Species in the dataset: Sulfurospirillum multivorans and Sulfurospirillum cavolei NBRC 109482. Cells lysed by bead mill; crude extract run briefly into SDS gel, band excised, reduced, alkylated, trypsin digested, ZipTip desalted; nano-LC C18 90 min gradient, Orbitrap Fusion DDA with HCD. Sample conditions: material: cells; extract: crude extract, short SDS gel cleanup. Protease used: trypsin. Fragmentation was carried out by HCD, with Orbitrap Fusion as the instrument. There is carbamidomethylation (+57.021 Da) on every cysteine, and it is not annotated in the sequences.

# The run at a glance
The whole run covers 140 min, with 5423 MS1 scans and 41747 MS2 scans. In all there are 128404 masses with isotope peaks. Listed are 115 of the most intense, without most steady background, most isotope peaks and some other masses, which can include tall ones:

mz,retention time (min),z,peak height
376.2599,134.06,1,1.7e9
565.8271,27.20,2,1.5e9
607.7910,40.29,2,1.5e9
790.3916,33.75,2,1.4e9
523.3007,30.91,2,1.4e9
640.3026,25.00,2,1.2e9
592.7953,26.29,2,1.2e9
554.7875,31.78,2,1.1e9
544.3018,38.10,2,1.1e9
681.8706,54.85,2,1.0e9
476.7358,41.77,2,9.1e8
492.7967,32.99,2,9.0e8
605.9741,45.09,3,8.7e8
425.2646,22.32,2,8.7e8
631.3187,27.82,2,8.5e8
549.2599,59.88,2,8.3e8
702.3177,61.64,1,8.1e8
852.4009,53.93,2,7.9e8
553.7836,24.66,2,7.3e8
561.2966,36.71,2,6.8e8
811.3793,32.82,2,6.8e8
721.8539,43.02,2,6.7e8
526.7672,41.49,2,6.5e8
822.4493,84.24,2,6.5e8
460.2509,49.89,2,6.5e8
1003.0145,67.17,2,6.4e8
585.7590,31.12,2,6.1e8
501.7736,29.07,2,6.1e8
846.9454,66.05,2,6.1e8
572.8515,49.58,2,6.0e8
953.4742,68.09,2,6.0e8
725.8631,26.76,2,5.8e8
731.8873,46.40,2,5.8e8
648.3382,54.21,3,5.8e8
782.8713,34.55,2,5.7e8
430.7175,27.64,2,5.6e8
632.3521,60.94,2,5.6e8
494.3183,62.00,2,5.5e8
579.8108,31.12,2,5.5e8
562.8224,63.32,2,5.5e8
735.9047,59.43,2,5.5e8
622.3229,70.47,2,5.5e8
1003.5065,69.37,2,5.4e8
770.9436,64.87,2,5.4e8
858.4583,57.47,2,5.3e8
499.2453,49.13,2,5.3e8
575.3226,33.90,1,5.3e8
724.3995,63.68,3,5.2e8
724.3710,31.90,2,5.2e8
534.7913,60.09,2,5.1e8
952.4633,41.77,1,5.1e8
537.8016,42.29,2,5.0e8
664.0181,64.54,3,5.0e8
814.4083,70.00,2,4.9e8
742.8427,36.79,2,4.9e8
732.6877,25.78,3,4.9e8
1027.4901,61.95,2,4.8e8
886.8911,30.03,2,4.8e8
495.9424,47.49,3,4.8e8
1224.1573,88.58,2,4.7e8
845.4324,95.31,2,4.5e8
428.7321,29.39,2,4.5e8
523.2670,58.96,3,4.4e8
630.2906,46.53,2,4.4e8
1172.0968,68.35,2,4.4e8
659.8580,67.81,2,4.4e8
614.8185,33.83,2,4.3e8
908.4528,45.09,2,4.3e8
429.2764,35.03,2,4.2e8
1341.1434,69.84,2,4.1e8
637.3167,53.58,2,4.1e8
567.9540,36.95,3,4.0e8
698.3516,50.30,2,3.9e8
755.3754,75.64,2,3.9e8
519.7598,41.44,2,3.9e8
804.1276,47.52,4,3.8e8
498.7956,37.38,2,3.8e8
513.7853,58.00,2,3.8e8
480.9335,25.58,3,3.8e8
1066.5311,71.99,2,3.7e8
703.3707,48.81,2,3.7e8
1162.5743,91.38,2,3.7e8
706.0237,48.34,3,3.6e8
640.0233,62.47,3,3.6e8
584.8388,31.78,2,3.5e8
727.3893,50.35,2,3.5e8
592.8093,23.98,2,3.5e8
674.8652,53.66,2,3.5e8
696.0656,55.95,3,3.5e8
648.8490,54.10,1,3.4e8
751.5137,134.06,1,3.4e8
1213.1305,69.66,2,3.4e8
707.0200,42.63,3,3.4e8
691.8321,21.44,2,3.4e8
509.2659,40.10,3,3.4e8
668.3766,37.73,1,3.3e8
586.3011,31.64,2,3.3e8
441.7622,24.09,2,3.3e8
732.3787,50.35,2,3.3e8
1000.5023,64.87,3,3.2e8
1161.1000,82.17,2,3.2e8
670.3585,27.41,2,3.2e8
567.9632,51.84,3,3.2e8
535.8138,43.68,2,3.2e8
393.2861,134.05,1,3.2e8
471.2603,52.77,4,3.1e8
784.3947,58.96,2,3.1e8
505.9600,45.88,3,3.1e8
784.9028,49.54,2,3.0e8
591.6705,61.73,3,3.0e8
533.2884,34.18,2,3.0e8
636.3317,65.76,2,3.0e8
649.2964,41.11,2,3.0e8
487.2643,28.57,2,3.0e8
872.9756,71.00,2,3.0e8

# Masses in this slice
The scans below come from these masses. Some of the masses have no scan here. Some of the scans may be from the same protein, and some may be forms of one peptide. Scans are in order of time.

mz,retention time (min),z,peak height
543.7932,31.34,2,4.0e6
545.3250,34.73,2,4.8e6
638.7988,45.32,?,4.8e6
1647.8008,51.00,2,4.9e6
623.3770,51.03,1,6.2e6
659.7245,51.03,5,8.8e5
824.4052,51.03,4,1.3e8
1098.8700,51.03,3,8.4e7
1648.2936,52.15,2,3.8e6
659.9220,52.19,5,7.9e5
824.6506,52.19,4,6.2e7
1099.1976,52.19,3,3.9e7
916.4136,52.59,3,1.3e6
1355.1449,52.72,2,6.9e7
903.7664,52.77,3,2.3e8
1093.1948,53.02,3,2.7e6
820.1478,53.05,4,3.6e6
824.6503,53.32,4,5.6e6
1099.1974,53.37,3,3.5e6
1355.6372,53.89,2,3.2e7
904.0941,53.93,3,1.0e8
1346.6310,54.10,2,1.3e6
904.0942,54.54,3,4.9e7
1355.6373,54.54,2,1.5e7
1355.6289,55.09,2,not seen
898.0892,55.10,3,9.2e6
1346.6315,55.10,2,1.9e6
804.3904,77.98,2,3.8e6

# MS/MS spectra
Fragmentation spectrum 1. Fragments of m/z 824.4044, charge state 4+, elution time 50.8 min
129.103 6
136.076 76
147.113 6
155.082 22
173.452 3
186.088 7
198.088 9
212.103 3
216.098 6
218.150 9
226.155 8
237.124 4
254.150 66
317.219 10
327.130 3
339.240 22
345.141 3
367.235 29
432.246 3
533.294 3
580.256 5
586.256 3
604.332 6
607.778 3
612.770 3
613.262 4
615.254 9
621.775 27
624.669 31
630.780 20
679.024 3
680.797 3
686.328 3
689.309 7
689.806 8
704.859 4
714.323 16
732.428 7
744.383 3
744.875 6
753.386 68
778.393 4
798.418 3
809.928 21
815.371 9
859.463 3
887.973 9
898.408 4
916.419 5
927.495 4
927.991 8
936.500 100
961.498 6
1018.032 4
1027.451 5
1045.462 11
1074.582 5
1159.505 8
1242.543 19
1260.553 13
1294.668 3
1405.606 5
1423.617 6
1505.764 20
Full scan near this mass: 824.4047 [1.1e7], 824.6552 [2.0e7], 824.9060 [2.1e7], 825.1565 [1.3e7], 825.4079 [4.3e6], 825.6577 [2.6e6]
Possible sequences:
1) ANYEHVTTENTYPGVLPNGYLNDKATDVAK: 99%
From: Porin (SMUL_3013, A0AA86DZD5)
Interpreted peaks: y18^2 936.50; immonium Y 136.08; y14^2 753.39; internal PGV 254.15; y18^3 624.67; internal PGVL 367.24; b11-H2O^2 621.78; internal PG 155.08; y15^2 809.93; b11^2 630.78; y14 1505.76; b11-H2O 1242.54; b6 714.32; b11 1260.55; b9 1045.46; y3 317.22; y17^2 887.97; b7 815.37; internal NT-H2O 198.09; y2 218.15; b5 615.25; y18-NH3^2 927.99; b10 1159.51; b2 186.09; y7 732.43; b12 1423.62; y1 147.11; y14-NH3^2 744.88; y6 604.33; internal NT 216.10; y1-H2O 129.10; y9 961.50; y10 1074.58; b10^2 580.26; b8 916.42; b9-H2O 1027.45; b12-H2O 1405.61; b8-H2O 898.41; y18-H2O^2 927.50; y13^2 704.86; y19^2 1018.03; y12 1294.67; y5 533.29; internal PN 212.10; internal TEN 345.14; a6 686.33; y19^3 679.02; y16^2 859.46; internal TEN-H2O 327.13; y4 432.25; y14-H2O^2 744.38

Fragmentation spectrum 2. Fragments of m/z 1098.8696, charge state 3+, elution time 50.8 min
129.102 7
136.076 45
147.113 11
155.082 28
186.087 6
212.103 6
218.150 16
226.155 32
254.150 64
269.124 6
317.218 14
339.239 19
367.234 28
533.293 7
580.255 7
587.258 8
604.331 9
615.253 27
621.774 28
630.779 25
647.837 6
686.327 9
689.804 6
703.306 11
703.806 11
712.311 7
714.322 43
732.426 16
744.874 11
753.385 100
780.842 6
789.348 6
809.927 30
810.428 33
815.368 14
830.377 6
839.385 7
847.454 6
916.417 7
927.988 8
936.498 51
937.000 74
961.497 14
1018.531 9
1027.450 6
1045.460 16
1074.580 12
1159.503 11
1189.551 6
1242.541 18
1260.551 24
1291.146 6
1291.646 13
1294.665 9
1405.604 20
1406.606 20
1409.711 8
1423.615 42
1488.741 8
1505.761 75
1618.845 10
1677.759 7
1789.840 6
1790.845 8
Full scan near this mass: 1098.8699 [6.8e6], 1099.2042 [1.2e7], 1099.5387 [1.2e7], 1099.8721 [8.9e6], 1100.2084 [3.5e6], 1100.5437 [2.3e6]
The same neutral mass as scan 1, in a different charge state and at about the same time. Recurring here: that scan's y7, y9, y10, y12, y14, y14^2, y15^2 and y18^2.
Possible sequences:
1) ANYEHVTTENTYPGVLPNGYLNDKATDVAK: 99%
From: Porin (SMUL_3013, A0AA86DZD5)
Interpreted peaks: y14^2 753.39; y14 1505.76; y18^2 isotope 937.00; internal PGV 254.15; y18^2 936.50; immonium Y 136.08; b6 714.32; b12 1423.62; y15^2 isotope 810.43; y15^2 809.93; internal PG 155.08; b11-H2O^2 621.77; internal PGVL 367.23; b5 615.25; b11^2 630.78; b11 1260.55; b12-H2O isotope 1406.61; b12-H2O 1405.60; b11-H2O 1242.54; y2 218.15; y7 732.43; b9 1045.46; y9 961.50; y3 317.22; b7 815.37; y24^2 isotope 1291.65; y10 1074.58; b12-H2O^2 isotope 703.81; b10 1159.50; y14-NH3^2 744.87; y1 147.11; b12-H2O^2 703.31; y15 1618.85; y6 604.33; a6 686.33; y12 1294.67; a5 587.26; y14-NH3 1488.74; b16 isotope 1790.85; y18-NH3^2 927.99; y1-H2O 129.10; b10^2 580.26; b12^2 712.31; y5 533.29; b8 916.42; b14^2 789.35; internal PN 212.10; b2 186.09; y24^2 1291.15; y12^2 647.84; y8 847.45; b15-NH3^2 830.38; b9-H2O 1027.45; internal PNG 269.12; b16 1789.84; b14-NH3^2 780.84

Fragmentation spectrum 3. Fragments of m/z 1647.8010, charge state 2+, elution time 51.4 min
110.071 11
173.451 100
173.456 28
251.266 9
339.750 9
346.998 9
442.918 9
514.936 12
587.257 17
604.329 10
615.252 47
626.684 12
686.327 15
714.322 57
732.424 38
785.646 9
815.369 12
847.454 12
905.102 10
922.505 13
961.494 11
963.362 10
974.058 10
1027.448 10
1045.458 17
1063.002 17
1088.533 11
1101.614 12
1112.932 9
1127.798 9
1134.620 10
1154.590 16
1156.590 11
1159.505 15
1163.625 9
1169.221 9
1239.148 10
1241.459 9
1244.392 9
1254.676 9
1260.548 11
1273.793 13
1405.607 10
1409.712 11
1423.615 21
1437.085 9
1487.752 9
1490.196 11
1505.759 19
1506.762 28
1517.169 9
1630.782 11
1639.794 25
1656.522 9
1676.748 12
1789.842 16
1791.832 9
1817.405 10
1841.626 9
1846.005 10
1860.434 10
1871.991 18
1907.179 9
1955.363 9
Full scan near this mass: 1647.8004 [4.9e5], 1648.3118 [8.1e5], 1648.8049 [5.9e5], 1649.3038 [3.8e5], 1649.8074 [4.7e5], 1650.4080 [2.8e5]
The same neutral mass as scan 2, in a different charge state. The peaks in common include scan 2's b11, b12, b16, y6, y7, y8, y9 and y14.
Possible sequences:
1) ANYEHVTTENTYPGVLPNGYLNDKATDVAK: 90%
From: Porin (SMUL_3013, A0AA86DZD5)
Interpreted peaks: b6 714.32; b5 615.25; y7 732.42; y14 isotope 1506.76; b12 1423.62; y14 1505.76; y18 1871.99; a5 587.26; b9 1045.46; b16 1789.84; b10 1159.51; a6 686.33; b15 1676.75; y8 847.45; b7 815.37; immonium H 110.07; y9 961.49; b11 1260.55; y6 604.33; b9-H2O 1027.45; b12-H2O 1405.61; y14-H2O 1487.75

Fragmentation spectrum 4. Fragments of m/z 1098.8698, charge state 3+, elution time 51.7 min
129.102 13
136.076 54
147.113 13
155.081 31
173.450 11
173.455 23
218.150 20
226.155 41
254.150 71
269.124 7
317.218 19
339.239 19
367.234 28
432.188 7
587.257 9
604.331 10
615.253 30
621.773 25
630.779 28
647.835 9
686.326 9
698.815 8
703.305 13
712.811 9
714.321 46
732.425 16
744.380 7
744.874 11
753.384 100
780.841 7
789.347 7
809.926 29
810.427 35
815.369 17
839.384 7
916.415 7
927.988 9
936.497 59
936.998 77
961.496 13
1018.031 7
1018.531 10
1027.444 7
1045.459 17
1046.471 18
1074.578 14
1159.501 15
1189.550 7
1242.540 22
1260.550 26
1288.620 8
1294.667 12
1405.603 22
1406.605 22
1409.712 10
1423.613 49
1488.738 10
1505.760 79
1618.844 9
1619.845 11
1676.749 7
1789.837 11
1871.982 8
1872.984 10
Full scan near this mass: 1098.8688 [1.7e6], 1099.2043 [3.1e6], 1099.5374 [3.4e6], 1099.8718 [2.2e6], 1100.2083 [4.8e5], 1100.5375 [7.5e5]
Same neutral mass as scan 3, at another charge and at about the same time. Recurring here: scan 3's b12, b15, b16, y6, y7, y9, y14 and y18.
Possible sequences:
1) ANYEHVTTENTYPGVLPNGYLNDKATDVAK: 99%
From: Porin (SMUL_3013, A0AA86DZD5)
Interpreted peaks: y14^2 753.38; y14 1505.76; y18^2 isotope 937.00; internal PGV 254.15; y18^2 936.50; immonium Y 136.08; b12 1423.61; b6 714.32; y15^2 isotope 810.43; internal PG 155.08; b5 615.25; y15^2 809.93; b11^2 630.78; internal PGVL 367.23; b11 1260.55; b11-H2O^2 621.77; b12-H2O isotope 1406.61; b12-H2O 1405.60; b11-H2O 1242.54; y2 218.15; y3 317.22; b9 isotope 1046.47; b7 815.37; b9 1045.46; y7 732.43; b10 1159.50; y10 1074.58; y1-H2O 129.10; y1 147.11; y9 961.50; b12-H2O^2 703.31; y12 1294.67; y15 isotope 1619.85; b16 1789.84; y14-NH3^2 744.87; y18 isotope 1872.98; y6 604.33; y19^2 isotope 1018.53; y14-NH3 1488.74; y18-NH3^2 927.99; y12^2 647.84; a5 587.26; a6 686.33; y15 1618.84; y18 1871.98; y14-H2O^2 744.38; b14^2 789.35; b9-H2O 1027.44; b14-NH3^2 780.84; b8 916.42; internal PNGY 432.19; b15 1676.75; y19^2 1018.03; internal PNG 269.12

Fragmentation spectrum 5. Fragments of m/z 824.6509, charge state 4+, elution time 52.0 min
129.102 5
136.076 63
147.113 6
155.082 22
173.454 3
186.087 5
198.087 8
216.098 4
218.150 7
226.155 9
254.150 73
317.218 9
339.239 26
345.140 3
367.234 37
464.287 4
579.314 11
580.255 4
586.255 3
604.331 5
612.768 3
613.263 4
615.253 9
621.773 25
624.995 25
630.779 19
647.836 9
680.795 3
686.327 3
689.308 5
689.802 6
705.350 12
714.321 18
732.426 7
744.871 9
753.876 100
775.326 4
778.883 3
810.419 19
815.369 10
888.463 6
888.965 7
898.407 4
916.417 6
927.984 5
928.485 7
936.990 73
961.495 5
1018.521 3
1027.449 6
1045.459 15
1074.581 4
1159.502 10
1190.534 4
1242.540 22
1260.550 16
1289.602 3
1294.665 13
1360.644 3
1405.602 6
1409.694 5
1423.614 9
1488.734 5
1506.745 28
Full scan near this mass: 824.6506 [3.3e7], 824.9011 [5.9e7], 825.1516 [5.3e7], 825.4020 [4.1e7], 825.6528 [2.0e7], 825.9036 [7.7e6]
Compared with scan 1, the neutral mass is about 0.99 Da heavier. Recurring here: scan 1's y1, y2, y3, y6, y7, y9, y10 and y12. Moved by the same mass, divided by the ion's charge: that scan's y13^2 to 705.35, y14 to 1506.75, y14^2 to 753.88, y15^2 to 810.42, y17^2 to 888.46.
Possible sequences:
1) ANYEHVTTENTYPGVLPN(deam)GYLNDKATDVAK: 99%
From: Porin (SMUL_3013, A0AA86DZD5)
Interpreted peaks: y14^2 753.88; y18^2 936.99; internal PGV 254.15; immonium Y 136.08; internal PGVL 367.23; y14 1506.75; y18^3 625.00; b11-H2O^2 621.77; b11-H2O 1242.54; internal PG 155.08; y15^2 810.42; b11^2 630.78; b6 714.32; b11 1260.55; b9 1045.46; y12 1294.67; y13^2 705.35; internal PGVLPN(deam) 579.31; b7 815.37; b10 1159.50; b12 1423.61; y14-H2O^2 744.87; y3 317.22; b5 615.25; y12^2 647.84; internal NT-H2O 198.09; y18-NH3^2 928.49; y7 732.43; y17^2 isotope 888.97; y2 218.15; b12-H2O 1405.60; b9-H2O 1027.45; b8 916.42; y17^2 888.46; y1 147.11; y13 1409.69; b2 186.09; y18-H2O^2 927.98; y9 961.50; y6 604.33; y14-H2O 1488.73; y1-H2O 129.10; b8-H2O 898.41; internal NT 216.10; b10^2 580.26; internal PGVLP 464.29; y10 1074.58; y19^2 1018.52; a6 686.33; internal TEN 345.14

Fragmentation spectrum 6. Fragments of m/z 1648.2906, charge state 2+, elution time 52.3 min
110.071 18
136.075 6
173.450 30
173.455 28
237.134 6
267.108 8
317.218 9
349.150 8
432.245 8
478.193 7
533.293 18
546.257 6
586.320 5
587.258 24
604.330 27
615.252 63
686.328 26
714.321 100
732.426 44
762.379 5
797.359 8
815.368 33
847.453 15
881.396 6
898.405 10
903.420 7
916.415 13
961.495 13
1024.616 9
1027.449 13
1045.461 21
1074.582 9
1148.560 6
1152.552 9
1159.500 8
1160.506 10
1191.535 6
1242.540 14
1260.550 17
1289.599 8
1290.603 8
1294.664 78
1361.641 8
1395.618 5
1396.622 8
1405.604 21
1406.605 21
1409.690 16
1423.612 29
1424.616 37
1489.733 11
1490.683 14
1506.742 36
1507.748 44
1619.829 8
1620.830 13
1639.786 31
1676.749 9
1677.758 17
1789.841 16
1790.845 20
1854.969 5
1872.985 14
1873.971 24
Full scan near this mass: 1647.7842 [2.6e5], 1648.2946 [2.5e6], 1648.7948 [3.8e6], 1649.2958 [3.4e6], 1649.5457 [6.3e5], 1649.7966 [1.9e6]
The same neutral mass as scan 5, in a different charge state and at about the same time. Recurring here: scan 5's y3, y6, y7, y9, y10, y12, y13 and y14.
Possible sequences:
1) ANYEHVTTENTYPGVLPN(deam)GYLNDKATDVAK: 98%
From: Porin (SMUL_3013, A0AA86DZD5)
Interpreted peaks: b6 714.32; y12 1294.66; b5 615.25; y7 732.43; y14 isotope 1507.75; b12 isotope 1424.62; y14 1506.74; b7 815.37; precursor-NH3^2 1639.79; b12 1423.61; y6 604.33; a6 686.33; a5 587.26; b12-H2O isotope 1406.61; b9 1045.46; b12-H2O 1405.60; b16 isotope 1790.85; y5 533.29; immonium H 110.07; b11 1260.55; b15 isotope 1677.76; b16 1789.84; y13 1409.69; y8 847.45; y18 1872.99; b11-H2O 1242.54; y9 961.50; y15 isotope 1620.83; b9-H2O 1027.45; b8 916.42; b8-H2O 898.41; b10 isotope 1160.51; y3 317.22; y10 1074.58; b15 1676.75; y15 1619.83; a12 isotope 1396.62; b10 1159.50; y4 432.25; internal EH 267.11; b7-H2O 797.36; b3 349.15; b4 478.19; immonium Y 136.08; internal PN(deam)GYL 546.26; internal HV 237.13; a12 1395.62; y6-H2O 586.32; y18-H2O 1854.97

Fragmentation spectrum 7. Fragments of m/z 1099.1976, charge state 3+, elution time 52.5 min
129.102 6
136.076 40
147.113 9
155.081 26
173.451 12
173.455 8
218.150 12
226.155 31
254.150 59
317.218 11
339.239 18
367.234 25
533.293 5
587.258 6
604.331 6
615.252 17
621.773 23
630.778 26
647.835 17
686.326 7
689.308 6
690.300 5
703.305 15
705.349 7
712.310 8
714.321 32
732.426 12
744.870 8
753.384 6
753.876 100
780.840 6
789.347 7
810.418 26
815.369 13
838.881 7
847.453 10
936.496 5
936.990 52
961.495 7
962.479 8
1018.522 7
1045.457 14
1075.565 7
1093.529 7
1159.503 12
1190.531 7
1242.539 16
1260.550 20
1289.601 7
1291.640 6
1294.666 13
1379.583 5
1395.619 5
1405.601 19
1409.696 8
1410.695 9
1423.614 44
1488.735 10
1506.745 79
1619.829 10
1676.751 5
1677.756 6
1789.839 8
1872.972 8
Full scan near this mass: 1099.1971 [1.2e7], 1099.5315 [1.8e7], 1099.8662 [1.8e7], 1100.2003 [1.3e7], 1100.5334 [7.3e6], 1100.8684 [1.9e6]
The same neutral mass as scan 5, at another charge and at about the same time. The peaks in common include scan 5's y12^2, y13, y13^2, y14, y14^2, y15^2, y18^2 and y19^2.
Possible sequences:
1) ANYEHVTTENTYPGVLPN(deam)GYLNDKATDVAK: 98%
From: Porin (SMUL_3013, A0AA86DZD5)
Interpreted peaks: y14^2 753.88; y14 1506.75; internal PGV 254.15; y18^2 936.99; b12 1423.61; immonium Y 136.08; b6 714.32; b11^2 630.78; y15^2 810.42; internal PG 155.08; internal PGVL 367.23; b11-H2O^2 621.77; b11 1260.55; b12-H2O 1405.60; b5 615.25; y12^2 647.84; b11-H2O 1242.54; b12-H2O^2 703.31; b9 1045.46; y12 1294.67; b7 815.37; y2 218.15; y7 732.43; b10 1159.50; y3 317.22; y8 847.45; y15 1619.83; y14-H2O 1488.74; y1 147.11; y13 isotope 1410.70; y18 1872.97; b12^2 712.31; y13 1409.70; b16 1789.84; y14-H2O^2 744.87; y9 961.50; a6 686.33; y13^2 705.35; y19^2 1018.52; b14^2 789.35; precursor-NH3^3 1093.53; b15^2 838.88; y1-H2O 129.10; y6 604.33; b14-NH3^2 780.84; y24^2 1291.64; a5 587.26; b15 isotope 1677.76; a12 1395.62; y5 533.29; b15 1676.75

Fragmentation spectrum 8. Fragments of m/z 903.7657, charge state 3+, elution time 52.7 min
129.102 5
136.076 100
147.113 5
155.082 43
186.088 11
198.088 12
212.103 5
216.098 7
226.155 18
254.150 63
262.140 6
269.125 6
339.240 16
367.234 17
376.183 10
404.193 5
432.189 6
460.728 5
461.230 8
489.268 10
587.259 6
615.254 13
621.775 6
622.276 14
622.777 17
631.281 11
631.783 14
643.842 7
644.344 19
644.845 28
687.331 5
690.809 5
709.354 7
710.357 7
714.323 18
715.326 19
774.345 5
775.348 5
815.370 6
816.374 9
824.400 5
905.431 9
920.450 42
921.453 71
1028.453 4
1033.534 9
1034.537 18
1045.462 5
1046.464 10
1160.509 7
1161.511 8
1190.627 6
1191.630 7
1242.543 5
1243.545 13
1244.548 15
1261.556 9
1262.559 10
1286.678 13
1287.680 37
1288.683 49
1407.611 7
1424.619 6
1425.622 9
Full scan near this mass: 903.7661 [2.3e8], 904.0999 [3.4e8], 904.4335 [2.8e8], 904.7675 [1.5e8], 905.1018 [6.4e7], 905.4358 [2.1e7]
Against scan 2, this peptide measures about 585.31 Da lighter. Shared peaks include that scan's b2, b5, b6, b7, b9 and y1. Moved by the same mass: scan 2's y8 to 262.14 (y2 here), y9 to 376.18 (y3 here), y10 to 489.27 (y4 here), y12 to 709.35 (y6 here), y14 to 920.45 (y8 here).
Possible sequences:
1) ANYEHVTTENTYPGVLPNGYLNDK: 99%
From: Porin (SMUL_3013, A0AA86DZD5)
Interpreted peaks: immonium Y 136.08; internal PGV 254.15; y8 920.45; b6 714.32; internal PGVL 367.23; y12 1286.68; b5 615.25; b2 186.09; y3 376.18; y4 489.27; y9 1033.53; y12^2 643.84; y6 709.35; internal PNGY 432.19; internal PNG 269.13; b11-H2O^2 621.78; b7 815.37; a5 587.26; y2 262.14; b9 1045.46; b11-H2O 1242.54; y8^2 460.73; y15-NH3^2 824.40; y1-H2O 129.10; y1 147.11

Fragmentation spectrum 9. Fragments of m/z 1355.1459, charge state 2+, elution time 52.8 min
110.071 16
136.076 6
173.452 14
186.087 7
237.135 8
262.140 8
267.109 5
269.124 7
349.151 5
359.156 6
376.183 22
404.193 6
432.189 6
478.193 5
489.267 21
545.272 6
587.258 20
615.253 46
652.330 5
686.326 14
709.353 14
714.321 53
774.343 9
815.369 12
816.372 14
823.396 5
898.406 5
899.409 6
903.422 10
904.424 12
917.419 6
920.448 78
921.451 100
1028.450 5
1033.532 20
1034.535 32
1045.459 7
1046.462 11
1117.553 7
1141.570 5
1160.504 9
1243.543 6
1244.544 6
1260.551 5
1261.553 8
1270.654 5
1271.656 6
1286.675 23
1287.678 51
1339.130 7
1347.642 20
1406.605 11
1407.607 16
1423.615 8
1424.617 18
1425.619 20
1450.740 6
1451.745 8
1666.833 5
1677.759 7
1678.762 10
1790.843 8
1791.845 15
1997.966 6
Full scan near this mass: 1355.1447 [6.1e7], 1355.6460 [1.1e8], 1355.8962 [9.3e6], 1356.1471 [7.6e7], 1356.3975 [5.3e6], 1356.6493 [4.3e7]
Same neutral mass as scan 8, in a different charge state and at about the same time. Recurring here: scan 8's b9, y2, y3, y4, y6, y8, y9 and y12.
Possible sequences:
1) ANYEHVTTENTYPGVLPNGYLNDK: 99%
From: Porin (SMUL_3013, A0AA86DZD5)
Interpreted peaks: y8 920.45; b6 714.32; b5 615.25; y12 1286.68; y3 376.18; y4 489.27; a5 587.26; y9 1033.53; immonium H 110.07; a6 686.33; y6 709.35; b7 815.37; y8-NH3 isotope 904.42; y8-NH3 903.42; b12 1423.62; internal HV 237.14; y2 262.14; b2 186.09; internal PNG 269.12; b9 1045.46; immonium Y 136.08; internal PNGY 432.19; b8-H2O isotope 899.41; y3-NH3 359.16; internal PNGYL 545.27; internal EH 267.11; y7 823.40; b8-H2O 898.41; y5 652.33; b4 478.19; b3 349.15; b11 1260.55

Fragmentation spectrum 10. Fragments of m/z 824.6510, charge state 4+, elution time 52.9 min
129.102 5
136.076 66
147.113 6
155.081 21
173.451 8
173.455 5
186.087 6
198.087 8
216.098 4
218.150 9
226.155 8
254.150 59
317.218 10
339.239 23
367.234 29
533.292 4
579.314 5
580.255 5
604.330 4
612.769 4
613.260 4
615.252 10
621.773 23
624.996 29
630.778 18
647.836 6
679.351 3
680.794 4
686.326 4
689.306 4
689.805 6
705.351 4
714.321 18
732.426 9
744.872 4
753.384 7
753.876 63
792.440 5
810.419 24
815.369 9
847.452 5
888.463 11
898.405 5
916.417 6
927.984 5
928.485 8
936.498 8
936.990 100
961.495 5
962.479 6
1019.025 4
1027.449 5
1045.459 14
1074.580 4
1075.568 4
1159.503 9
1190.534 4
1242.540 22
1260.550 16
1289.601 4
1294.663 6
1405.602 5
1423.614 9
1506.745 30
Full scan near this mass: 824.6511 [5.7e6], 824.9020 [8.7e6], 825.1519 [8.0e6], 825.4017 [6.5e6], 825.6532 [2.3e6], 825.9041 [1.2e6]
The same precursor as scan 5. The peaks in common include that scan's y12^2, y13^2, y14, y14^2, y15^2, y17^2, y18^2 and y18^3.
Possible sequences:
1) ANYEHVTTENTYPGVLPN(deam)GYLNDKATDVAK: 99%
From: Porin (SMUL_3013, A0AA86DZD5)
Interpreted peaks: y18^2 936.99; immonium Y 136.08; y14^2 753.88; internal PGV 254.15; y14 1506.75; internal PGVL 367.23; y18^3 625.00; y15^2 810.42; b11-H2O^2 621.77; b11-H2O 1242.54; internal PG 155.08; b11^2 630.78; b6 714.32; b11 1260.55; b9 1045.46; y17^2 888.46; y3 317.22; b5 615.25; b10 1159.50; b7 815.37; y2 218.15; y7 732.43; b12 1423.61; internal NT-H2O 198.09; y18-NH3^2 928.49; y12^2 647.84; b2 186.09; y12 1294.66; b8 916.42; y1 147.11; y8 847.45; y18-H2O^2 927.98; b9-H2O 1027.45; b10^2 580.26; b12-H2O 1405.60; internal PGVLPN(deam) 579.31; y1-H2O 129.10; b8-H2O 898.41; y9 961.50; y14-H2O^2 744.87; y10 1074.58; internal NT 216.10; y6 604.33; a6 686.33; y5 533.29; y13^2 705.35; y19^3 679.35

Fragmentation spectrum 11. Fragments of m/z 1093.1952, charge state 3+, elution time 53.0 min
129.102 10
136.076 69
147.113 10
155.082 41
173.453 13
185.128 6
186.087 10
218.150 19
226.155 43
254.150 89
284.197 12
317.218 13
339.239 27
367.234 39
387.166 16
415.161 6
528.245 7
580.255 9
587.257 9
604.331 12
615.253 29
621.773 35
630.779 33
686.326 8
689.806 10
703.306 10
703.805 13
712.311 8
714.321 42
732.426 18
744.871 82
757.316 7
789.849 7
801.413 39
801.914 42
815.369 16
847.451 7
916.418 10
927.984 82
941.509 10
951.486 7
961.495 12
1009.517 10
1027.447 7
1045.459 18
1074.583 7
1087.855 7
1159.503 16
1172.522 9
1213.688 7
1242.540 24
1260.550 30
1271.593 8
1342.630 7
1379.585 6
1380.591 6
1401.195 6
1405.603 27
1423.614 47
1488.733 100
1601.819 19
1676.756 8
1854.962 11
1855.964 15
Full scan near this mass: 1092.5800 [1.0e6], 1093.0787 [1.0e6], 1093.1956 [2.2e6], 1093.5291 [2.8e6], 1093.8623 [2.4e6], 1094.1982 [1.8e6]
Against scan 2, the neutral mass is about 17.02 Da lighter. Shared peaks include scan 2's y1, y2, y3, y6, y7, y8, y9 and y10. Moved by the same mass, divided by the ion's charge: scan 2's y14 to 1488.73, y14^2 to 744.87, y15 to 1601.82, y15^2 to 801.41, y18^2 to 927.98.
Possible sequences:
1) ANYEHVTTENTYPGVLPN(-nh3)GYLNDKATDVAK: 70%
From: Porin (SMUL_3013, A0AA86DZD5), if the peptide is right
Interpreted peaks: y14 1488.73; internal PGV 254.15; y18^2 927.98; y14^2 744.87; immonium Y 136.08; b12 1423.61; y15^2 isotope 801.91; b6 714.32; internal PG 155.08; y15^2 801.41; internal PGVL 367.23; b11-H2O^2 621.77; b11^2 630.78; b11 1260.55; b5 615.25; b12-H2O 1405.60; b11-H2O 1242.54; y2 218.15; y15 1601.82; b9 1045.46; y7 732.43; b7 815.37; b10 1159.50; y18 isotope 1855.96; y3 317.22; b12-H2O^2 isotope 703.81; y9 961.50; y6 604.33; y18 1854.96; y1 147.11; y19^2 1009.52; b12-H2O^2 703.31; b8 916.42; b2 186.09; y1-H2O 129.10; b10^2 580.26; a5 587.26; b15 1676.76; a6 686.33; b12^2 712.31; internal PN(-nh3)GYL 528.25; y10 1074.58; b9-H2O 1027.45; y8 847.45; internal PN(-nh3)GY 415.16

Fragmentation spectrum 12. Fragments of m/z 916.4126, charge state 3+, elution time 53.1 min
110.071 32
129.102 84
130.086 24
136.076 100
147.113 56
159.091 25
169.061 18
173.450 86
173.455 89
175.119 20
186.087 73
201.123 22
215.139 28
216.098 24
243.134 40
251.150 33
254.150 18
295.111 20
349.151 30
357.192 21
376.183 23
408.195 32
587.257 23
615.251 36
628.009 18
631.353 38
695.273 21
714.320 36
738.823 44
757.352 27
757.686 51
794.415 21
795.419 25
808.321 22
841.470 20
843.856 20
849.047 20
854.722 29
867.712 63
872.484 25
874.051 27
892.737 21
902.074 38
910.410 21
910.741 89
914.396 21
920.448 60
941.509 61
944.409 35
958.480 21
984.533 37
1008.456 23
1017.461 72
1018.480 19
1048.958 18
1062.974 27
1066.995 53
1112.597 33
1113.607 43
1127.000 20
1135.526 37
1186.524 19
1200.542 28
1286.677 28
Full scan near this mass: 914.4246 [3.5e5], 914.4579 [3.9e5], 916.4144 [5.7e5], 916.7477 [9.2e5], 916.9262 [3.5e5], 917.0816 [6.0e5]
Possible sequences:
1) ANYEHVTTENTYPGVLPNGYLNDK and a calcium ion in place of two protons (+37.947 Da), position not fixed by the fragments: 40%
From: Porin (SMUL_3013, A0AA86DZD5), if the peptide is right
Interpreted peaks: immonium Y 136.08; precursor-NH3^3 910.74; y1-H2O 129.10; b2 186.09; y18^2 1017.46; y8 920.45; y1 147.11; y19^2 1067.00; y20^2 1135.53; b5 615.25; b6 714.32; immonium H 110.07; b3 349.15; y22^3 854.72; y12 1286.68; y1-NH3 130.09; internal NT 216.10; y3 376.18; y18-H2O^2 1008.46; a5 587.26; internal VT 201.12; b14^2 808.32; y23^3 892.74; precursor-H2O^3 910.41; b16^2 914.40; b21^2 1186.52; b2-NH3 169.06; internal PGV 254.15

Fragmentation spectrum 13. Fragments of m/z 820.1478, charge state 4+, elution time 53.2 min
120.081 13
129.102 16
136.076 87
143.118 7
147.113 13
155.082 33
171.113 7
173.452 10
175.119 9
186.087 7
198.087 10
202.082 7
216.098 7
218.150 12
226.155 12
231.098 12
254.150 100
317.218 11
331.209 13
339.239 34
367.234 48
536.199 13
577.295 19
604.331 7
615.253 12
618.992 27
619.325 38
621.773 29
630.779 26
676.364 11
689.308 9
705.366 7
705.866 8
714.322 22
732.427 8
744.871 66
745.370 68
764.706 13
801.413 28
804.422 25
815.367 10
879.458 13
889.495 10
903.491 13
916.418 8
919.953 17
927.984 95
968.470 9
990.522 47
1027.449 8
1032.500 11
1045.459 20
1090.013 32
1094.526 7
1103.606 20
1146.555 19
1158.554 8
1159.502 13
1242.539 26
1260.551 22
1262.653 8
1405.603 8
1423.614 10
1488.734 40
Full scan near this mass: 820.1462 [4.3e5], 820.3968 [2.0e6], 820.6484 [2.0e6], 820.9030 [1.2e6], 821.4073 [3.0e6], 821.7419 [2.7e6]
Compared with scan 2, this peptide measures about 17.02 Da lighter. Recurring here: that scan's b11, b11^2, b12, y1, y2, y3, y6 and y7. Shifted by that mass, divided by the ion's charge: scan 2's y14 to 1488.73, y14^2 to 744.87, y15^2 to 801.41, y18^2 to 927.98.
Possible sequences:
1) ANYEHVTTENTYPGVLPN(-nh3)GYLNDKATDVAK: 50%
2) ANYEHVTTENTYPGVLPNGYLN(-nh3)DKATDVAK: 20%
From: Porin (SMUL_3013, A0AA86DZD5), if the peptide is right
Interpreted peaks (first sequence): internal PGV 254.15; y18^2 927.98; immonium Y 136.08; y14^2 isotope 745.37; y14^2 744.87; internal PGVL 367.23; y14 1488.73; y11^2 619.33; internal PG 155.08; b11-H2O^2 621.77; y15^2 801.41; y18^3 618.99; b11^2 630.78; b11-H2O 1242.54; b11 1260.55; b6 714.32; b9 1045.46; y1-H2O 129.10; y1 147.11; y17^2 879.46; b10 1159.50; internal TE 231.10; b5 615.25; y2 218.15; y3 317.22; b12 1423.61; b7 815.37; internal NT-H2O 198.09; b12-H2O 1405.60; y7 732.43; b8 916.42; b9-H2O 1027.45; b2 186.09; y6 604.33; internal VA-CO 143.12; internal VA 171.11; internal NT 216.10

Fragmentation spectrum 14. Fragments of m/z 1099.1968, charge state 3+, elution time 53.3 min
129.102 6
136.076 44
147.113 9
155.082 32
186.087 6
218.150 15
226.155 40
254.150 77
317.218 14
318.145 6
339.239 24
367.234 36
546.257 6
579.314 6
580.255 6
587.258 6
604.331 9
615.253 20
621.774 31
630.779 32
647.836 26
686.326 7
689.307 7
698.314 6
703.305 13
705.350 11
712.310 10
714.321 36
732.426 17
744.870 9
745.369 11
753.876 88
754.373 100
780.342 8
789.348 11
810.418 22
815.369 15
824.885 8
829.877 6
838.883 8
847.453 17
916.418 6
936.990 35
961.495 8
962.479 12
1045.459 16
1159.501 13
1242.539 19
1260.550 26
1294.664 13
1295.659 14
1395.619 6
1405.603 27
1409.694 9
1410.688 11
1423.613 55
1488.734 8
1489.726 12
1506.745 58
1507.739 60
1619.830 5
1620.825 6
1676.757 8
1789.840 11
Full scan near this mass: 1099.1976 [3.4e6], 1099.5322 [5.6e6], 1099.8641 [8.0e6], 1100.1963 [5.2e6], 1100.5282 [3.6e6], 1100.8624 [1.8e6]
The same neutral mass as scan 6, in a different charge state. Recurring here: scan 6's y6, y7, y8, y9, y12, y13, y14 and y15.
Possible sequences:
1) ANYEHVTTENTYPGVLPN(deam)GYLNDKATDVAK: 95%
From: Porin (SMUL_3013, A0AA86DZD5)
Interpreted peaks: y14^2 isotope 754.37; y14^2 753.88; internal PGV 254.15; y14 isotope 1507.74; y14 1506.75; b12 1423.61; immonium Y 136.08; internal PGVL 367.23; b6 714.32; y18^2 936.99; internal PG 155.08; b11^2 630.78; b11-H2O^2 621.77; b12-H2O 1405.60; y12^2 647.84; b11 1260.55; y15^2 810.42; b5 615.25; b11-H2O 1242.54; y8 847.45; y7 732.43; b9 1045.46; b7 815.37; y2 218.15; y12 isotope 1295.66; y3 317.22; y12 1294.66; b12-H2O^2 703.31; b10 1159.50; y14-NH3 1489.73; y13^2 705.35; y14-NH3^2 745.37; b16 1789.84; b14^2 789.35; y13 isotope 1410.69; b12^2 712.31; y13 1409.69; y6 604.33; y14-H2O^2 744.87; y1 147.11; b15^2 838.88; y14-H2O 1488.73; b14-H2O^2 780.34; b15 1676.76; y9 961.50; a6 686.33; internal PGVLPN(deam) 579.31; a12 1395.62; b15-H2O^2 829.88; b10^2 580.26; y15 isotope 1620.83; internal YPG 318.15; b8 916.42; y1-H2O 129.10; b2 186.09; internal PN(deam)GYL 546.26; a5 587.26; y15 1619.83

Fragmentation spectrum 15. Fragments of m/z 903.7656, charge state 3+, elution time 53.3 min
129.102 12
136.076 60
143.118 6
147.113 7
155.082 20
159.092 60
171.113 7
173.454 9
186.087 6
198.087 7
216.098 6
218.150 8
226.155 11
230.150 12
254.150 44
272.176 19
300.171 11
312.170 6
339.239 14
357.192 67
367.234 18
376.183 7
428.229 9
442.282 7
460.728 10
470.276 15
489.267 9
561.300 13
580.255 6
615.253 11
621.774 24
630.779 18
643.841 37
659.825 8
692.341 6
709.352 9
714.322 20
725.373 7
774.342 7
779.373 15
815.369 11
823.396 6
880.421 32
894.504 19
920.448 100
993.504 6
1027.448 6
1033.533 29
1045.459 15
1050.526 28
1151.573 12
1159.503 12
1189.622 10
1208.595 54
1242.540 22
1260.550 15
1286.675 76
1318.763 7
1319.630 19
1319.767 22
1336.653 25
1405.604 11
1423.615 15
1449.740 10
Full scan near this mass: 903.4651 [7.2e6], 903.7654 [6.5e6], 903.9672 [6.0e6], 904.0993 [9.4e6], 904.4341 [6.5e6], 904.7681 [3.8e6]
The same precursor as scan 8. The peaks in common include that scan's y3, y4, y6, y8, y8^2, y9, y12 and y12^2.
Possible sequences:
1) ANYEHVTTENTYPGVLPNGYLNDK: 99%
From: Porin (SMUL_3013, A0AA86DZD5)
Interpreted peaks: y8 920.45; y12 1286.68; immonium Y 136.08; internal PGV 254.15; y12^2 643.84; y9 1033.53; b11-H2O^2 621.77; b11-H2O 1242.54; internal PG 155.08; b6 714.32; y23^2 1319.63; b11^2 630.78; internal PGVL 367.23; b11 1260.55; b9 1045.46; b12 1423.62; y1-H2O 129.10; b10 1159.50; b5 615.25; b7 815.37; b12-H2O 1405.60; y8^2 460.73; y13 1449.74; y11 1189.62; y4 489.27; y6 709.35; internal NT-H2O 198.09; y13^2 725.37; y3 376.18; y1 147.11; y7 823.40; internal NT 216.10; b2 186.09; b9-H2O 1027.45; b10^2 580.26

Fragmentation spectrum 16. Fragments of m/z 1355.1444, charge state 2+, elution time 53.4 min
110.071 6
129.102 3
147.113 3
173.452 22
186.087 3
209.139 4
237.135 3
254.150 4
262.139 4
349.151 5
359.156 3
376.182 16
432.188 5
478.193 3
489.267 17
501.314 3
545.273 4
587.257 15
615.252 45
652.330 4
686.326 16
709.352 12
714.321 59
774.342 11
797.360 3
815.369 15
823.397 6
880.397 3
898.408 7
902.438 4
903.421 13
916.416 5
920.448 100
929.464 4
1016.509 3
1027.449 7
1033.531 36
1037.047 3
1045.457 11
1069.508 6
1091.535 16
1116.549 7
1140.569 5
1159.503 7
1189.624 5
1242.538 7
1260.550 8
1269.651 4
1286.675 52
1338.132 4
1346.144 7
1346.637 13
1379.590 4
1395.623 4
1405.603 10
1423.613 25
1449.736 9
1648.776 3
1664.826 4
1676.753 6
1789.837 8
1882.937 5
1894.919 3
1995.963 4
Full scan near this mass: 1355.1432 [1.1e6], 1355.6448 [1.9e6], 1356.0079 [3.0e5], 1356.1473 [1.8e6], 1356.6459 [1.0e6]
Same neutral mass as scan 15, at another charge and at about the same time. The peaks in common include scan 15's y4, y6, y7, y8, y9, y11, y12 and y13.
Possible sequences:
1) ANYEHVTTENTYPGVLPNGYLNDK: 99%
From: Porin (SMUL_3013, A0AA86DZD5)
Interpreted peaks: y8 920.45; b6 714.32; y12 1286.68; b5 615.25; y9 1033.53; b12 1423.61; y4 489.27; y3 376.18; a6 686.33; b7 815.37; a5 587.26; y8-NH3 903.42; precursor-NH3^2 1346.64; y6 709.35; b9 1045.46; b12-H2O 1405.60; y13 1449.74; b16 1789.84; b11 1260.55; y20^2 1116.55; b10 1159.50; precursor-H2O^2 1346.14; b11-H2O 1242.54; b8-H2O 898.41; b9-H2O 1027.45; b15 1676.75; y7 823.40; immonium H 110.07; b8 916.42; y11 1189.62; internal PNGY 432.19; b3 349.15; y15 1664.83; y18 1995.96; y12-NH3 1269.65; y2 262.14; y5 652.33; internal PNGYL 545.27; internal PGV 254.15; y8-H2O 902.44; internal HV-CO 209.14; a12 1395.62; y1-H2O 129.10; b4 478.19; b7-H2O 797.36; y1 147.11; internal HV 237.14; y17 1894.92; y3-NH3 359.16; b2 186.09; y9-NH3 1016.51

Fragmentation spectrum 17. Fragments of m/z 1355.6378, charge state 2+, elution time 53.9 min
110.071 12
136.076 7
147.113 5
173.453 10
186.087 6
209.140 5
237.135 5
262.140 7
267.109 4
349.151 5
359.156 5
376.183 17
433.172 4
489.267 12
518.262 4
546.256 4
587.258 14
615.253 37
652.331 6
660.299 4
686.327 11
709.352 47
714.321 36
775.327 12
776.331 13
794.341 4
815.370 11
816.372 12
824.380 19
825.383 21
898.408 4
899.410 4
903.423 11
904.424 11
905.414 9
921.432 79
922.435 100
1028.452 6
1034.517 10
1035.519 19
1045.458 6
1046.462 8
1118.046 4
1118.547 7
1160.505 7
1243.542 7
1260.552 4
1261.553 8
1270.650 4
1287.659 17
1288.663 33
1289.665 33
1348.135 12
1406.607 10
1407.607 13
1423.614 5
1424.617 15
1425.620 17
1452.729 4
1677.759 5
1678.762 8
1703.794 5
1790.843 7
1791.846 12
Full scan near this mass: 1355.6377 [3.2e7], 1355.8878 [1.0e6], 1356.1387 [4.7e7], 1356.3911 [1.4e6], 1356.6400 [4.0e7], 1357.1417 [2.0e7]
Compared with scan 9, the neutral mass is about 0.98 Da heavier. Shared peaks include scan 9's b9, b11, b12, y2, y3, y4, y5 and y6. Shifted by that mass: scan 9's y7 to 824.38, y8 to 921.43, y9 to 1034.52, y12 to 1287.66.
Possible sequences:
1) ANYEHVTTENTYPGVLPN(deam)GYLNDK: 99%
From: Porin (SMUL_3013, A0AA86DZD5)
Interpreted peaks: y8 921.43; y6 709.35; b5 615.25; b6 714.32; y7 824.38; y3 376.18; y12 1287.66; a5 587.26; immonium H 110.07; y4 489.27; b7 isotope 816.37; y8-H2O isotope 904.42; a6 686.33; b7 815.37; y8-H2O 903.42; y9 1034.52; immonium Y 136.08; y2 262.14; b9 1045.46; y5 652.33; b2 186.09; b12 1423.61; b3 349.15; y1 147.11; internal HV 237.14; y3-NH3 359.16; internal HV-CO 209.14; internal PN(deam)GYL 546.26; b8-H2O isotope 899.41; internal PN(deam)GY 433.17; b8-H2O 898.41; b11 1260.55; internal PN(deam)GYLN 660.30; internal EH 267.11

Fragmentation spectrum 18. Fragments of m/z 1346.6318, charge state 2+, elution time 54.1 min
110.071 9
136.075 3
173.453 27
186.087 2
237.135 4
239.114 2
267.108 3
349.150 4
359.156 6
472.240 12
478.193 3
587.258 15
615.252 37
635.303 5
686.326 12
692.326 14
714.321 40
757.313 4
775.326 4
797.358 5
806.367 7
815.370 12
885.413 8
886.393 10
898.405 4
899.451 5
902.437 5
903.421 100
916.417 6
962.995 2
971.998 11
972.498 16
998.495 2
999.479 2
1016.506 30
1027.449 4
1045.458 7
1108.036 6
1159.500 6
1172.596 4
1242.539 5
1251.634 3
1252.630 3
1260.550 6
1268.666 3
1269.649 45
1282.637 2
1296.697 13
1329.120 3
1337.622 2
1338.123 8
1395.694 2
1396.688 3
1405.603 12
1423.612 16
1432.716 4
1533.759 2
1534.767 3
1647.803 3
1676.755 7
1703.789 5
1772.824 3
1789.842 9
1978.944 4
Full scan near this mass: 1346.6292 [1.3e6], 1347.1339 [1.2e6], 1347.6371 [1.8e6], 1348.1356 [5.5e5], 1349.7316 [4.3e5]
Relative to scan 16, the neutral mass is about 17.03 Da lighter. Recurring here: that scan's b7, b8, b9, b10, b11, b12, b15 and b16. Shifted by that mass: scan 16's y3 to 359.16, y4 to 472.24, y5 to 635.30, y6 to 692.33, y7 to 806.37.
Possible sequences:
1) ANYEHVTTENTYPGVLPNGYLN(-nh3)DK: 75%
From: Porin (SMUL_3013, A0AA86DZD5), if the peptide is right
Interpreted peaks: y8 903.42; y12 1269.65; b6 714.32; b5 615.25; y9 1016.51; b12 1423.61; a5 587.26; y6 692.33; b12-H2O 1405.60; y4 472.24; a6 686.33; b7 815.37; y8-NH3 886.39; immonium H 110.07; b16 1789.84; y8-H2O 885.41; precursor-NH3^2 1338.12; b9 1045.46; b15 1676.76; y7 806.37; b10 1159.50; b11 1260.55; y20^2 1108.04; b8 916.42; y3 359.16; y5 635.30; b11-H2O 1242.54; b7-H2O 797.36; internal HV 237.14; y13 1432.72; y11 1172.60; b9-H2O 1027.45; y18 1978.94; b8-H2O 898.41; b3 349.15; y15 1647.80; b4 478.19; y12-NH3 1252.63; internal EH 267.11; y12-H2O 1251.63; b16-NH3 1772.82; immonium Y 136.08; y14 isotope 1534.77; y9-H2O 998.50; precursor-H2O^2 1337.62; internal EH-CO 239.11; y14 1533.76; b2 186.09; y9-NH3 999.48

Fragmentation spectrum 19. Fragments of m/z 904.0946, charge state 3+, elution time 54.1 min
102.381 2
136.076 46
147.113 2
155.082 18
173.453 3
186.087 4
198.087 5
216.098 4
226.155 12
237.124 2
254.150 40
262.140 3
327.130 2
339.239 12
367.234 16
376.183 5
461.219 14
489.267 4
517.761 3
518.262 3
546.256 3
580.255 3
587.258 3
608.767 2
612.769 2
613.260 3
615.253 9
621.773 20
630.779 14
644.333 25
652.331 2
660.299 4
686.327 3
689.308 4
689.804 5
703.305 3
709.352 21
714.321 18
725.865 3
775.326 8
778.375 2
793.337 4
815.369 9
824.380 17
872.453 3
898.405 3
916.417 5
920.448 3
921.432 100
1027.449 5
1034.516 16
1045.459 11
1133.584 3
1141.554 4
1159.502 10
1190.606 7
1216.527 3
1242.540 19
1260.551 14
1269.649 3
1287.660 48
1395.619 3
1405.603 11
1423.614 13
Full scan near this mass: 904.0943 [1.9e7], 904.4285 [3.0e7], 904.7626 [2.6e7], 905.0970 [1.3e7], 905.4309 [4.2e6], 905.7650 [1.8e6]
The same neutral mass as scan 17, at another charge and at about the same time. Recurring here: that scan's y3, y4, y5, y6, y7, y8, y9 and y12.
Possible sequences:
1) ANYEHVTTENTYPGVLPN(deam)GYLNDK: 99%
From: Porin (SMUL_3013, A0AA86DZD5)
Interpreted peaks: y8 921.43; y12 1287.66; immonium Y 136.08; internal PGV 254.15; y12^2 644.33; y6 709.35; b11-H2O^2 621.77; b11-H2O 1242.54; internal PG 155.08; b6 714.32; y7 824.38; y9 1034.52; internal PGVL 367.23; y8^2 461.22; b11^2 630.78; b11 1260.55; b12 1423.61; b9 1045.46; b12-H2O 1405.60; b10 1159.50; b7 815.37; b5 615.25; y11 1190.61; y3 376.18; internal NT-H2O 198.09; b8 916.42; b9-H2O 1027.45; y4 489.27; b2 186.09; internal NT 216.10; internal PN(deam)GYLN 660.30; y2 262.14; y9^2 isotope 518.26; internal PN(deam)GYL 546.26; y13^2 725.87; a6 686.33; b10^2 580.26; y12-H2O 1269.65; y9^2 517.76; a12 1395.62; a5 587.26; y10 1133.58; b12-H2O^2 703.31; y1 147.11; y5 652.33

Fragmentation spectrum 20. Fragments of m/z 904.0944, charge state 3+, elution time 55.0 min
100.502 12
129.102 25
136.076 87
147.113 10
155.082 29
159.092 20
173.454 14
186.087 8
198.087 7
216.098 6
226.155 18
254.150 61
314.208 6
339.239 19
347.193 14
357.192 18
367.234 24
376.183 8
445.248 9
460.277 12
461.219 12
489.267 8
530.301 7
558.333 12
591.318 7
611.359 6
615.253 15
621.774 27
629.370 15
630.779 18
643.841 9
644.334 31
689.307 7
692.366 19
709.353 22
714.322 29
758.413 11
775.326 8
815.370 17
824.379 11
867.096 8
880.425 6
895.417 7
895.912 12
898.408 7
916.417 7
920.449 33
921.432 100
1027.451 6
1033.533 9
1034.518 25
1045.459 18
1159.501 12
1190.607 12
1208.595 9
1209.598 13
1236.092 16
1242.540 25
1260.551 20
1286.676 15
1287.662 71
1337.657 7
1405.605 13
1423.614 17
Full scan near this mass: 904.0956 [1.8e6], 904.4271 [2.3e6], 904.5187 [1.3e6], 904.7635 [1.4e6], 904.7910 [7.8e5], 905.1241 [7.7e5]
The same neutral mass as scan 17, in a different charge state. Recurring here: that scan's y1, y3, y4, y6, y7, y8, y9 and y12.
Possible sequences:
1) ANYEHVTTENTYPGVLPN(deam)GYLNDK: 99%
From: Porin (SMUL_3013, A0AA86DZD5)
Interpreted peaks: y8 921.43; immonium Y 136.08; y12 1287.66; internal PGV 254.15; y12^2 644.33; b6 714.32; internal PG 155.08; b11-H2O^2 621.77; b11-H2O 1242.54; y9 1034.52; y1-H2O 129.10; internal PGVL 367.23; y6 709.35; b11 1260.55; b11^2 630.78; b9 1045.46; b12 1423.61; b7 815.37; b5 615.25; b12-H2O 1405.61; y8^2 461.22; b16^2 isotope 895.91; y11 1190.61; b10 1159.50; y7 824.38; y1 147.11; y4 489.27; y3 376.18; b2 186.09; b16^2 895.42; b8 916.42; internal NT-H2O 198.09; b9-H2O 1027.45; internal NT 216.10

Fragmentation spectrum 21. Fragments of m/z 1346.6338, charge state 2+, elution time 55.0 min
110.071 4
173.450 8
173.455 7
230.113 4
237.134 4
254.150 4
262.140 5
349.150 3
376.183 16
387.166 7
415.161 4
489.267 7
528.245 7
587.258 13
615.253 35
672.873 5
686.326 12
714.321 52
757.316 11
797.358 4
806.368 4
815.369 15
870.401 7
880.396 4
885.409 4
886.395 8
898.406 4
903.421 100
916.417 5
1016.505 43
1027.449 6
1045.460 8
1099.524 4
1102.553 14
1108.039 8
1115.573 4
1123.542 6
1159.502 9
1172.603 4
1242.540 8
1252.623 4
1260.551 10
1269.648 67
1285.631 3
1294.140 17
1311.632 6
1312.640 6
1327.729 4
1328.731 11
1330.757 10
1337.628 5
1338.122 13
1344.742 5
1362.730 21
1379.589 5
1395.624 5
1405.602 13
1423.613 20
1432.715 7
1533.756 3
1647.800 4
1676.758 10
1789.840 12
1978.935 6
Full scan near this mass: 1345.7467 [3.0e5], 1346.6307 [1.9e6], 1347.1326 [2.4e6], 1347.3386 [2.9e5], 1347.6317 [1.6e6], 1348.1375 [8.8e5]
Relative to scan 16, this peptide measures about 17.02 Da lighter. Shared peaks include that scan's b10, b11, b12, b15, b16, y2, y3 and y4. Moved by the same mass: scan 16's y7 to 806.37, y8 to 903.42, y9 to 1016.51, y11 to 1172.60, y12 to 1269.65.
Possible sequences:
1) ANYEHVTTENTYPGVLPN(-nh3)GYLNDK: 70%
From: Porin (SMUL_3013, A0AA86DZD5), if the peptide is right
Interpreted peaks: y8 903.42; y12 1269.65; b6 714.32; y9 1016.51; b5 615.25; b12 1423.61; y3 376.18; b7 815.37; a5 587.26; precursor-NH3^2 1338.12; b12-H2O 1405.60; a6 686.33; b16 1789.84; b11 1260.55; b15 1676.76; b10 1159.50; y20^2 1108.04; b11-H2O 1242.54; b9 1045.46; y8-NH3 886.40; y4 489.27; y13 1432.72; internal PN(-nh3)GYL 528.25; b9-H2O 1027.45; y18 1978.94; y2 262.14; precursor-H2O^2 1337.63; b8 916.42; a12 1395.62; y12-NH3 1252.62; y15 1647.80; b8-H2O 898.41; immonium H 110.07; internal PN(-nh3)GY 415.16; y11 1172.60; b7-H2O 797.36; y7 806.37; internal PGV 254.15; y8-H2O 885.41; y20-NH3^2 1099.52; internal HV 237.13; y10 1115.57; b3 349.15; y14 1533.76

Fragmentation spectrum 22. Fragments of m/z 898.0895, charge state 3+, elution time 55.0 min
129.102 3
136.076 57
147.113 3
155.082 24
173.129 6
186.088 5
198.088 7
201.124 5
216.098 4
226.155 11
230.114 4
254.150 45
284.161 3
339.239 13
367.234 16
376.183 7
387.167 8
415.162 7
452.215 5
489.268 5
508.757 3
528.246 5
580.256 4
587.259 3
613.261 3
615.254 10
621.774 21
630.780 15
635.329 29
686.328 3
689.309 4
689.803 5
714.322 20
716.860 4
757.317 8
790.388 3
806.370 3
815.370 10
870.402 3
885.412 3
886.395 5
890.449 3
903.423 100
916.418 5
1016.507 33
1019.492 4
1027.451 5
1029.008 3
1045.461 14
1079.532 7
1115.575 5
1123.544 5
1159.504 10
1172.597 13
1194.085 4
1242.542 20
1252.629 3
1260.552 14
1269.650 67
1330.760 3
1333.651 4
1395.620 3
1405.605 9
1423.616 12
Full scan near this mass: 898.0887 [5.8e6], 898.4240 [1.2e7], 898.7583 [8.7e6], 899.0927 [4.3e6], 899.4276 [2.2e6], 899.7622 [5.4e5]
Compared with scan 16, this peptide measures about 17.03 Da lighter. Shared peaks include scan 16's b8, b9, b10, b11, b12, y1, y3 and y4. Shifted by that mass: that scan's y7 to 806.37, y8 to 903.42, y9 to 1016.51, y11 to 1172.60, y12 to 1269.65.
Possible sequences:
1) ANYEHVTTENTYPGVLPN(-nh3)GYLNDK: 70%
From: Porin (SMUL_3013, A0AA86DZD5), if the peptide is right
Interpreted peaks: y8 903.42; y12 1269.65; immonium Y 136.08; internal PGV 254.15; y9 1016.51; y12^2 635.33; internal PG 155.08; b11-H2O^2 621.77; b6 714.32; b11-H2O 1242.54; internal PGVL 367.23; b11^2 630.78; b11 1260.55; b9 1045.46; y11 1172.60; b12 1423.62; b7 815.37; b5 615.25; b10 1159.50; b12-H2O 1405.61; y3 376.18; internal NT-H2O 198.09; internal PN(-nh3)GY 415.16; internal VT-CO 173.13; y10 1115.58; internal PN(-nh3)GYL 528.25; b2 186.09; b9-H2O 1027.45; internal VT 201.12; b8 916.42; y8^2 452.22; y4 489.27; y8-NH3 886.40; internal NT 216.10; y13^2 716.86; b10^2 580.26; a6 686.33; y7 806.37; y1 147.11; y1-H2O 129.10; a12 1395.62; y8-H2O 885.41; y9^2 508.76; y12-NH3 1252.63; a5 587.26

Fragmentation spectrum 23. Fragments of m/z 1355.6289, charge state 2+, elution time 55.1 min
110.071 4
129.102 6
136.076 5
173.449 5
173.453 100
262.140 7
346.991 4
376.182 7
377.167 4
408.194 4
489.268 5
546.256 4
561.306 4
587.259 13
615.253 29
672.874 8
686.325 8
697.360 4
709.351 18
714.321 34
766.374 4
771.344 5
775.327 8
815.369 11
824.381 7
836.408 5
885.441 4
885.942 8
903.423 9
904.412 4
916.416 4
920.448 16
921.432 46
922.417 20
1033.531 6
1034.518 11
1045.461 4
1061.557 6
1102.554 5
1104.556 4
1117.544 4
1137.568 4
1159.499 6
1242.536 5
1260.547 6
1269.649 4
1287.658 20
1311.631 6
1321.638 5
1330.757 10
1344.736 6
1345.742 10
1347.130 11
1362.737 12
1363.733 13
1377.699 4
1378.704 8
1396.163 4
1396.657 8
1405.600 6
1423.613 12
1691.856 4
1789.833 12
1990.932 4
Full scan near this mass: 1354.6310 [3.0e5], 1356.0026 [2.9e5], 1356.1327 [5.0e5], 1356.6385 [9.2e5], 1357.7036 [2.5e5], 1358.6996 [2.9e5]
The same precursor as scan 17. The peaks in common include scan 17's y2, y3, y4, y6, y7, y8, y9 and y12.
Possible sequences:
1) ANYEHVTTENTYPGVLPN(deam)GYLNDK: 90%
From: Porin (SMUL_3013, A0AA86DZD5)
Interpreted peaks: y8 921.43; b6 714.32; b5 615.25; y12 1287.66; y6 709.35; a5 587.26; b16 1789.83; b12 1423.61; precursor-NH3^2 1347.13; b7 815.37; y9 1034.52; y8-H2O 903.42; a6 686.33; y2 262.14; y7 824.38; y3 376.18; y1-H2O 129.10; b12-H2O 1405.60; b10 1159.50; b11 1260.55; y4 489.27; immonium Y 136.08; b11-H2O 1242.54; b9 1045.46; immonium H 110.07; y12-H2O 1269.65; y8-NH3 904.41; b8 916.42; internal PN(deam)GYL 546.26

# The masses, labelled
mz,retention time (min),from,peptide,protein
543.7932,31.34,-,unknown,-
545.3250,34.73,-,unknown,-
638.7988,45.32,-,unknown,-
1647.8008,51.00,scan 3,ANYEHVTTENTYPGVLPNGYLNDKATDVAK,Porin (A0AA86DZD5)
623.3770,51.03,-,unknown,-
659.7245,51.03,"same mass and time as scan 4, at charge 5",ANYEHVTTENTYPGVLPNGYLNDKATDVAK,Porin (A0AA86DZD5)
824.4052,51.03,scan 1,ANYEHVTTENTYPGVLPNGYLNDKATDVAK,Porin (A0AA86DZD5)
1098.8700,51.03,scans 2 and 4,ANYEHVTTENTYPGVLPNGYLNDKATDVAK,Porin (A0AA86DZD5)
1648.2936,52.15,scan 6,ANYEHVTTENTYPGVLPN(deam)GYLNDKATDVAK,Porin (A0AA86DZD5)
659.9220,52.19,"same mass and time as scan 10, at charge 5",ANYEHVTTENTYPGVLPN(deam)GYLNDKATDVAK,Porin (A0AA86DZD5)
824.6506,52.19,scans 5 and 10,ANYEHVTTENTYPGVLPN(deam)GYLNDKATDVAK,Porin (A0AA86DZD5)
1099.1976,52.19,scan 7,ANYEHVTTENTYPGVLPN(deam)GYLNDKATDVAK,Porin (A0AA86DZD5)
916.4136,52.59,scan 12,"ANYEHVTTENTYPGVLPNGYLNDK and a calcium ion in place of two protons (+37.947 Da), position not fixed by the fragments (only a guess)","Porin (A0AA86DZD5), if the peptide is right"
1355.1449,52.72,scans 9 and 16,ANYEHVTTENTYPGVLPNGYLNDK,Porin (A0AA86DZD5)
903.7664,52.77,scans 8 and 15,ANYEHVTTENTYPGVLPNGYLNDK,Porin (A0AA86DZD5)
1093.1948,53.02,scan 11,ANYEHVTTENTYPGVLPN(-nh3)GYLNDKATDVAK (uncertain),"Porin (A0AA86DZD5), if the peptide is right"
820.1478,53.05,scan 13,ANYEHVTTENTYPGVLPN(-nh3)GYLNDKATDVAK (uncertain),"Porin (A0AA86DZD5), if the peptide is right"
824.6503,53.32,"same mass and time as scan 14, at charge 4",ANYEHVTTENTYPGVLPN(deam)GYLNDKATDVAK,Porin (A0AA86DZD5)
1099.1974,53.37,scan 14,ANYEHVTTENTYPGVLPN(deam)GYLNDKATDVAK,Porin (A0AA86DZD5)
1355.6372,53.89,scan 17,ANYEHVTTENTYPGVLPN(deam)GYLNDK,Porin (A0AA86DZD5)
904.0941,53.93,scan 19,ANYEHVTTENTYPGVLPN(deam)GYLNDK,Porin (A0AA86DZD5)
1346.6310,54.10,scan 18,ANYEHVTTENTYPGVLPNGYLN(-nh3)DK (uncertain),"Porin (A0AA86DZD5), if the peptide is right"
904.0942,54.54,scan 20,ANYEHVTTENTYPGVLPN(deam)GYLNDK,Porin (A0AA86DZD5)
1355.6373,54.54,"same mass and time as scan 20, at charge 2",ANYEHVTTENTYPGVLPN(deam)GYLNDK,Porin (A0AA86DZD5)
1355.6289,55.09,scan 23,ANYEHVTTENTYPGVLPN(deam)GYLNDK,Porin (A0AA86DZD5)
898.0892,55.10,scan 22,ANYEHVTTENTYPGVLPN(-nh3)GYLNDK (uncertain),"Porin (A0AA86DZD5), if the peptide is right"
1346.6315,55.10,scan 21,ANYEHVTTENTYPGVLPN(-nh3)GYLNDK (uncertain),"Porin (A0AA86DZD5), if the peptide is right"
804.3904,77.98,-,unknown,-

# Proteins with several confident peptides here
- Scans 1, 2, 3, 4, 5, 6, 7, 8, 9, 10, 14, 15, 16, 17, 19, 20 and 23: 2 peptides of Porin (SMUL_3013, A0AA86DZD5). These scans cover residues 380-409 of its 416 residues. Scans 11, 12, 13, 18, 21 and 22 may belong here too.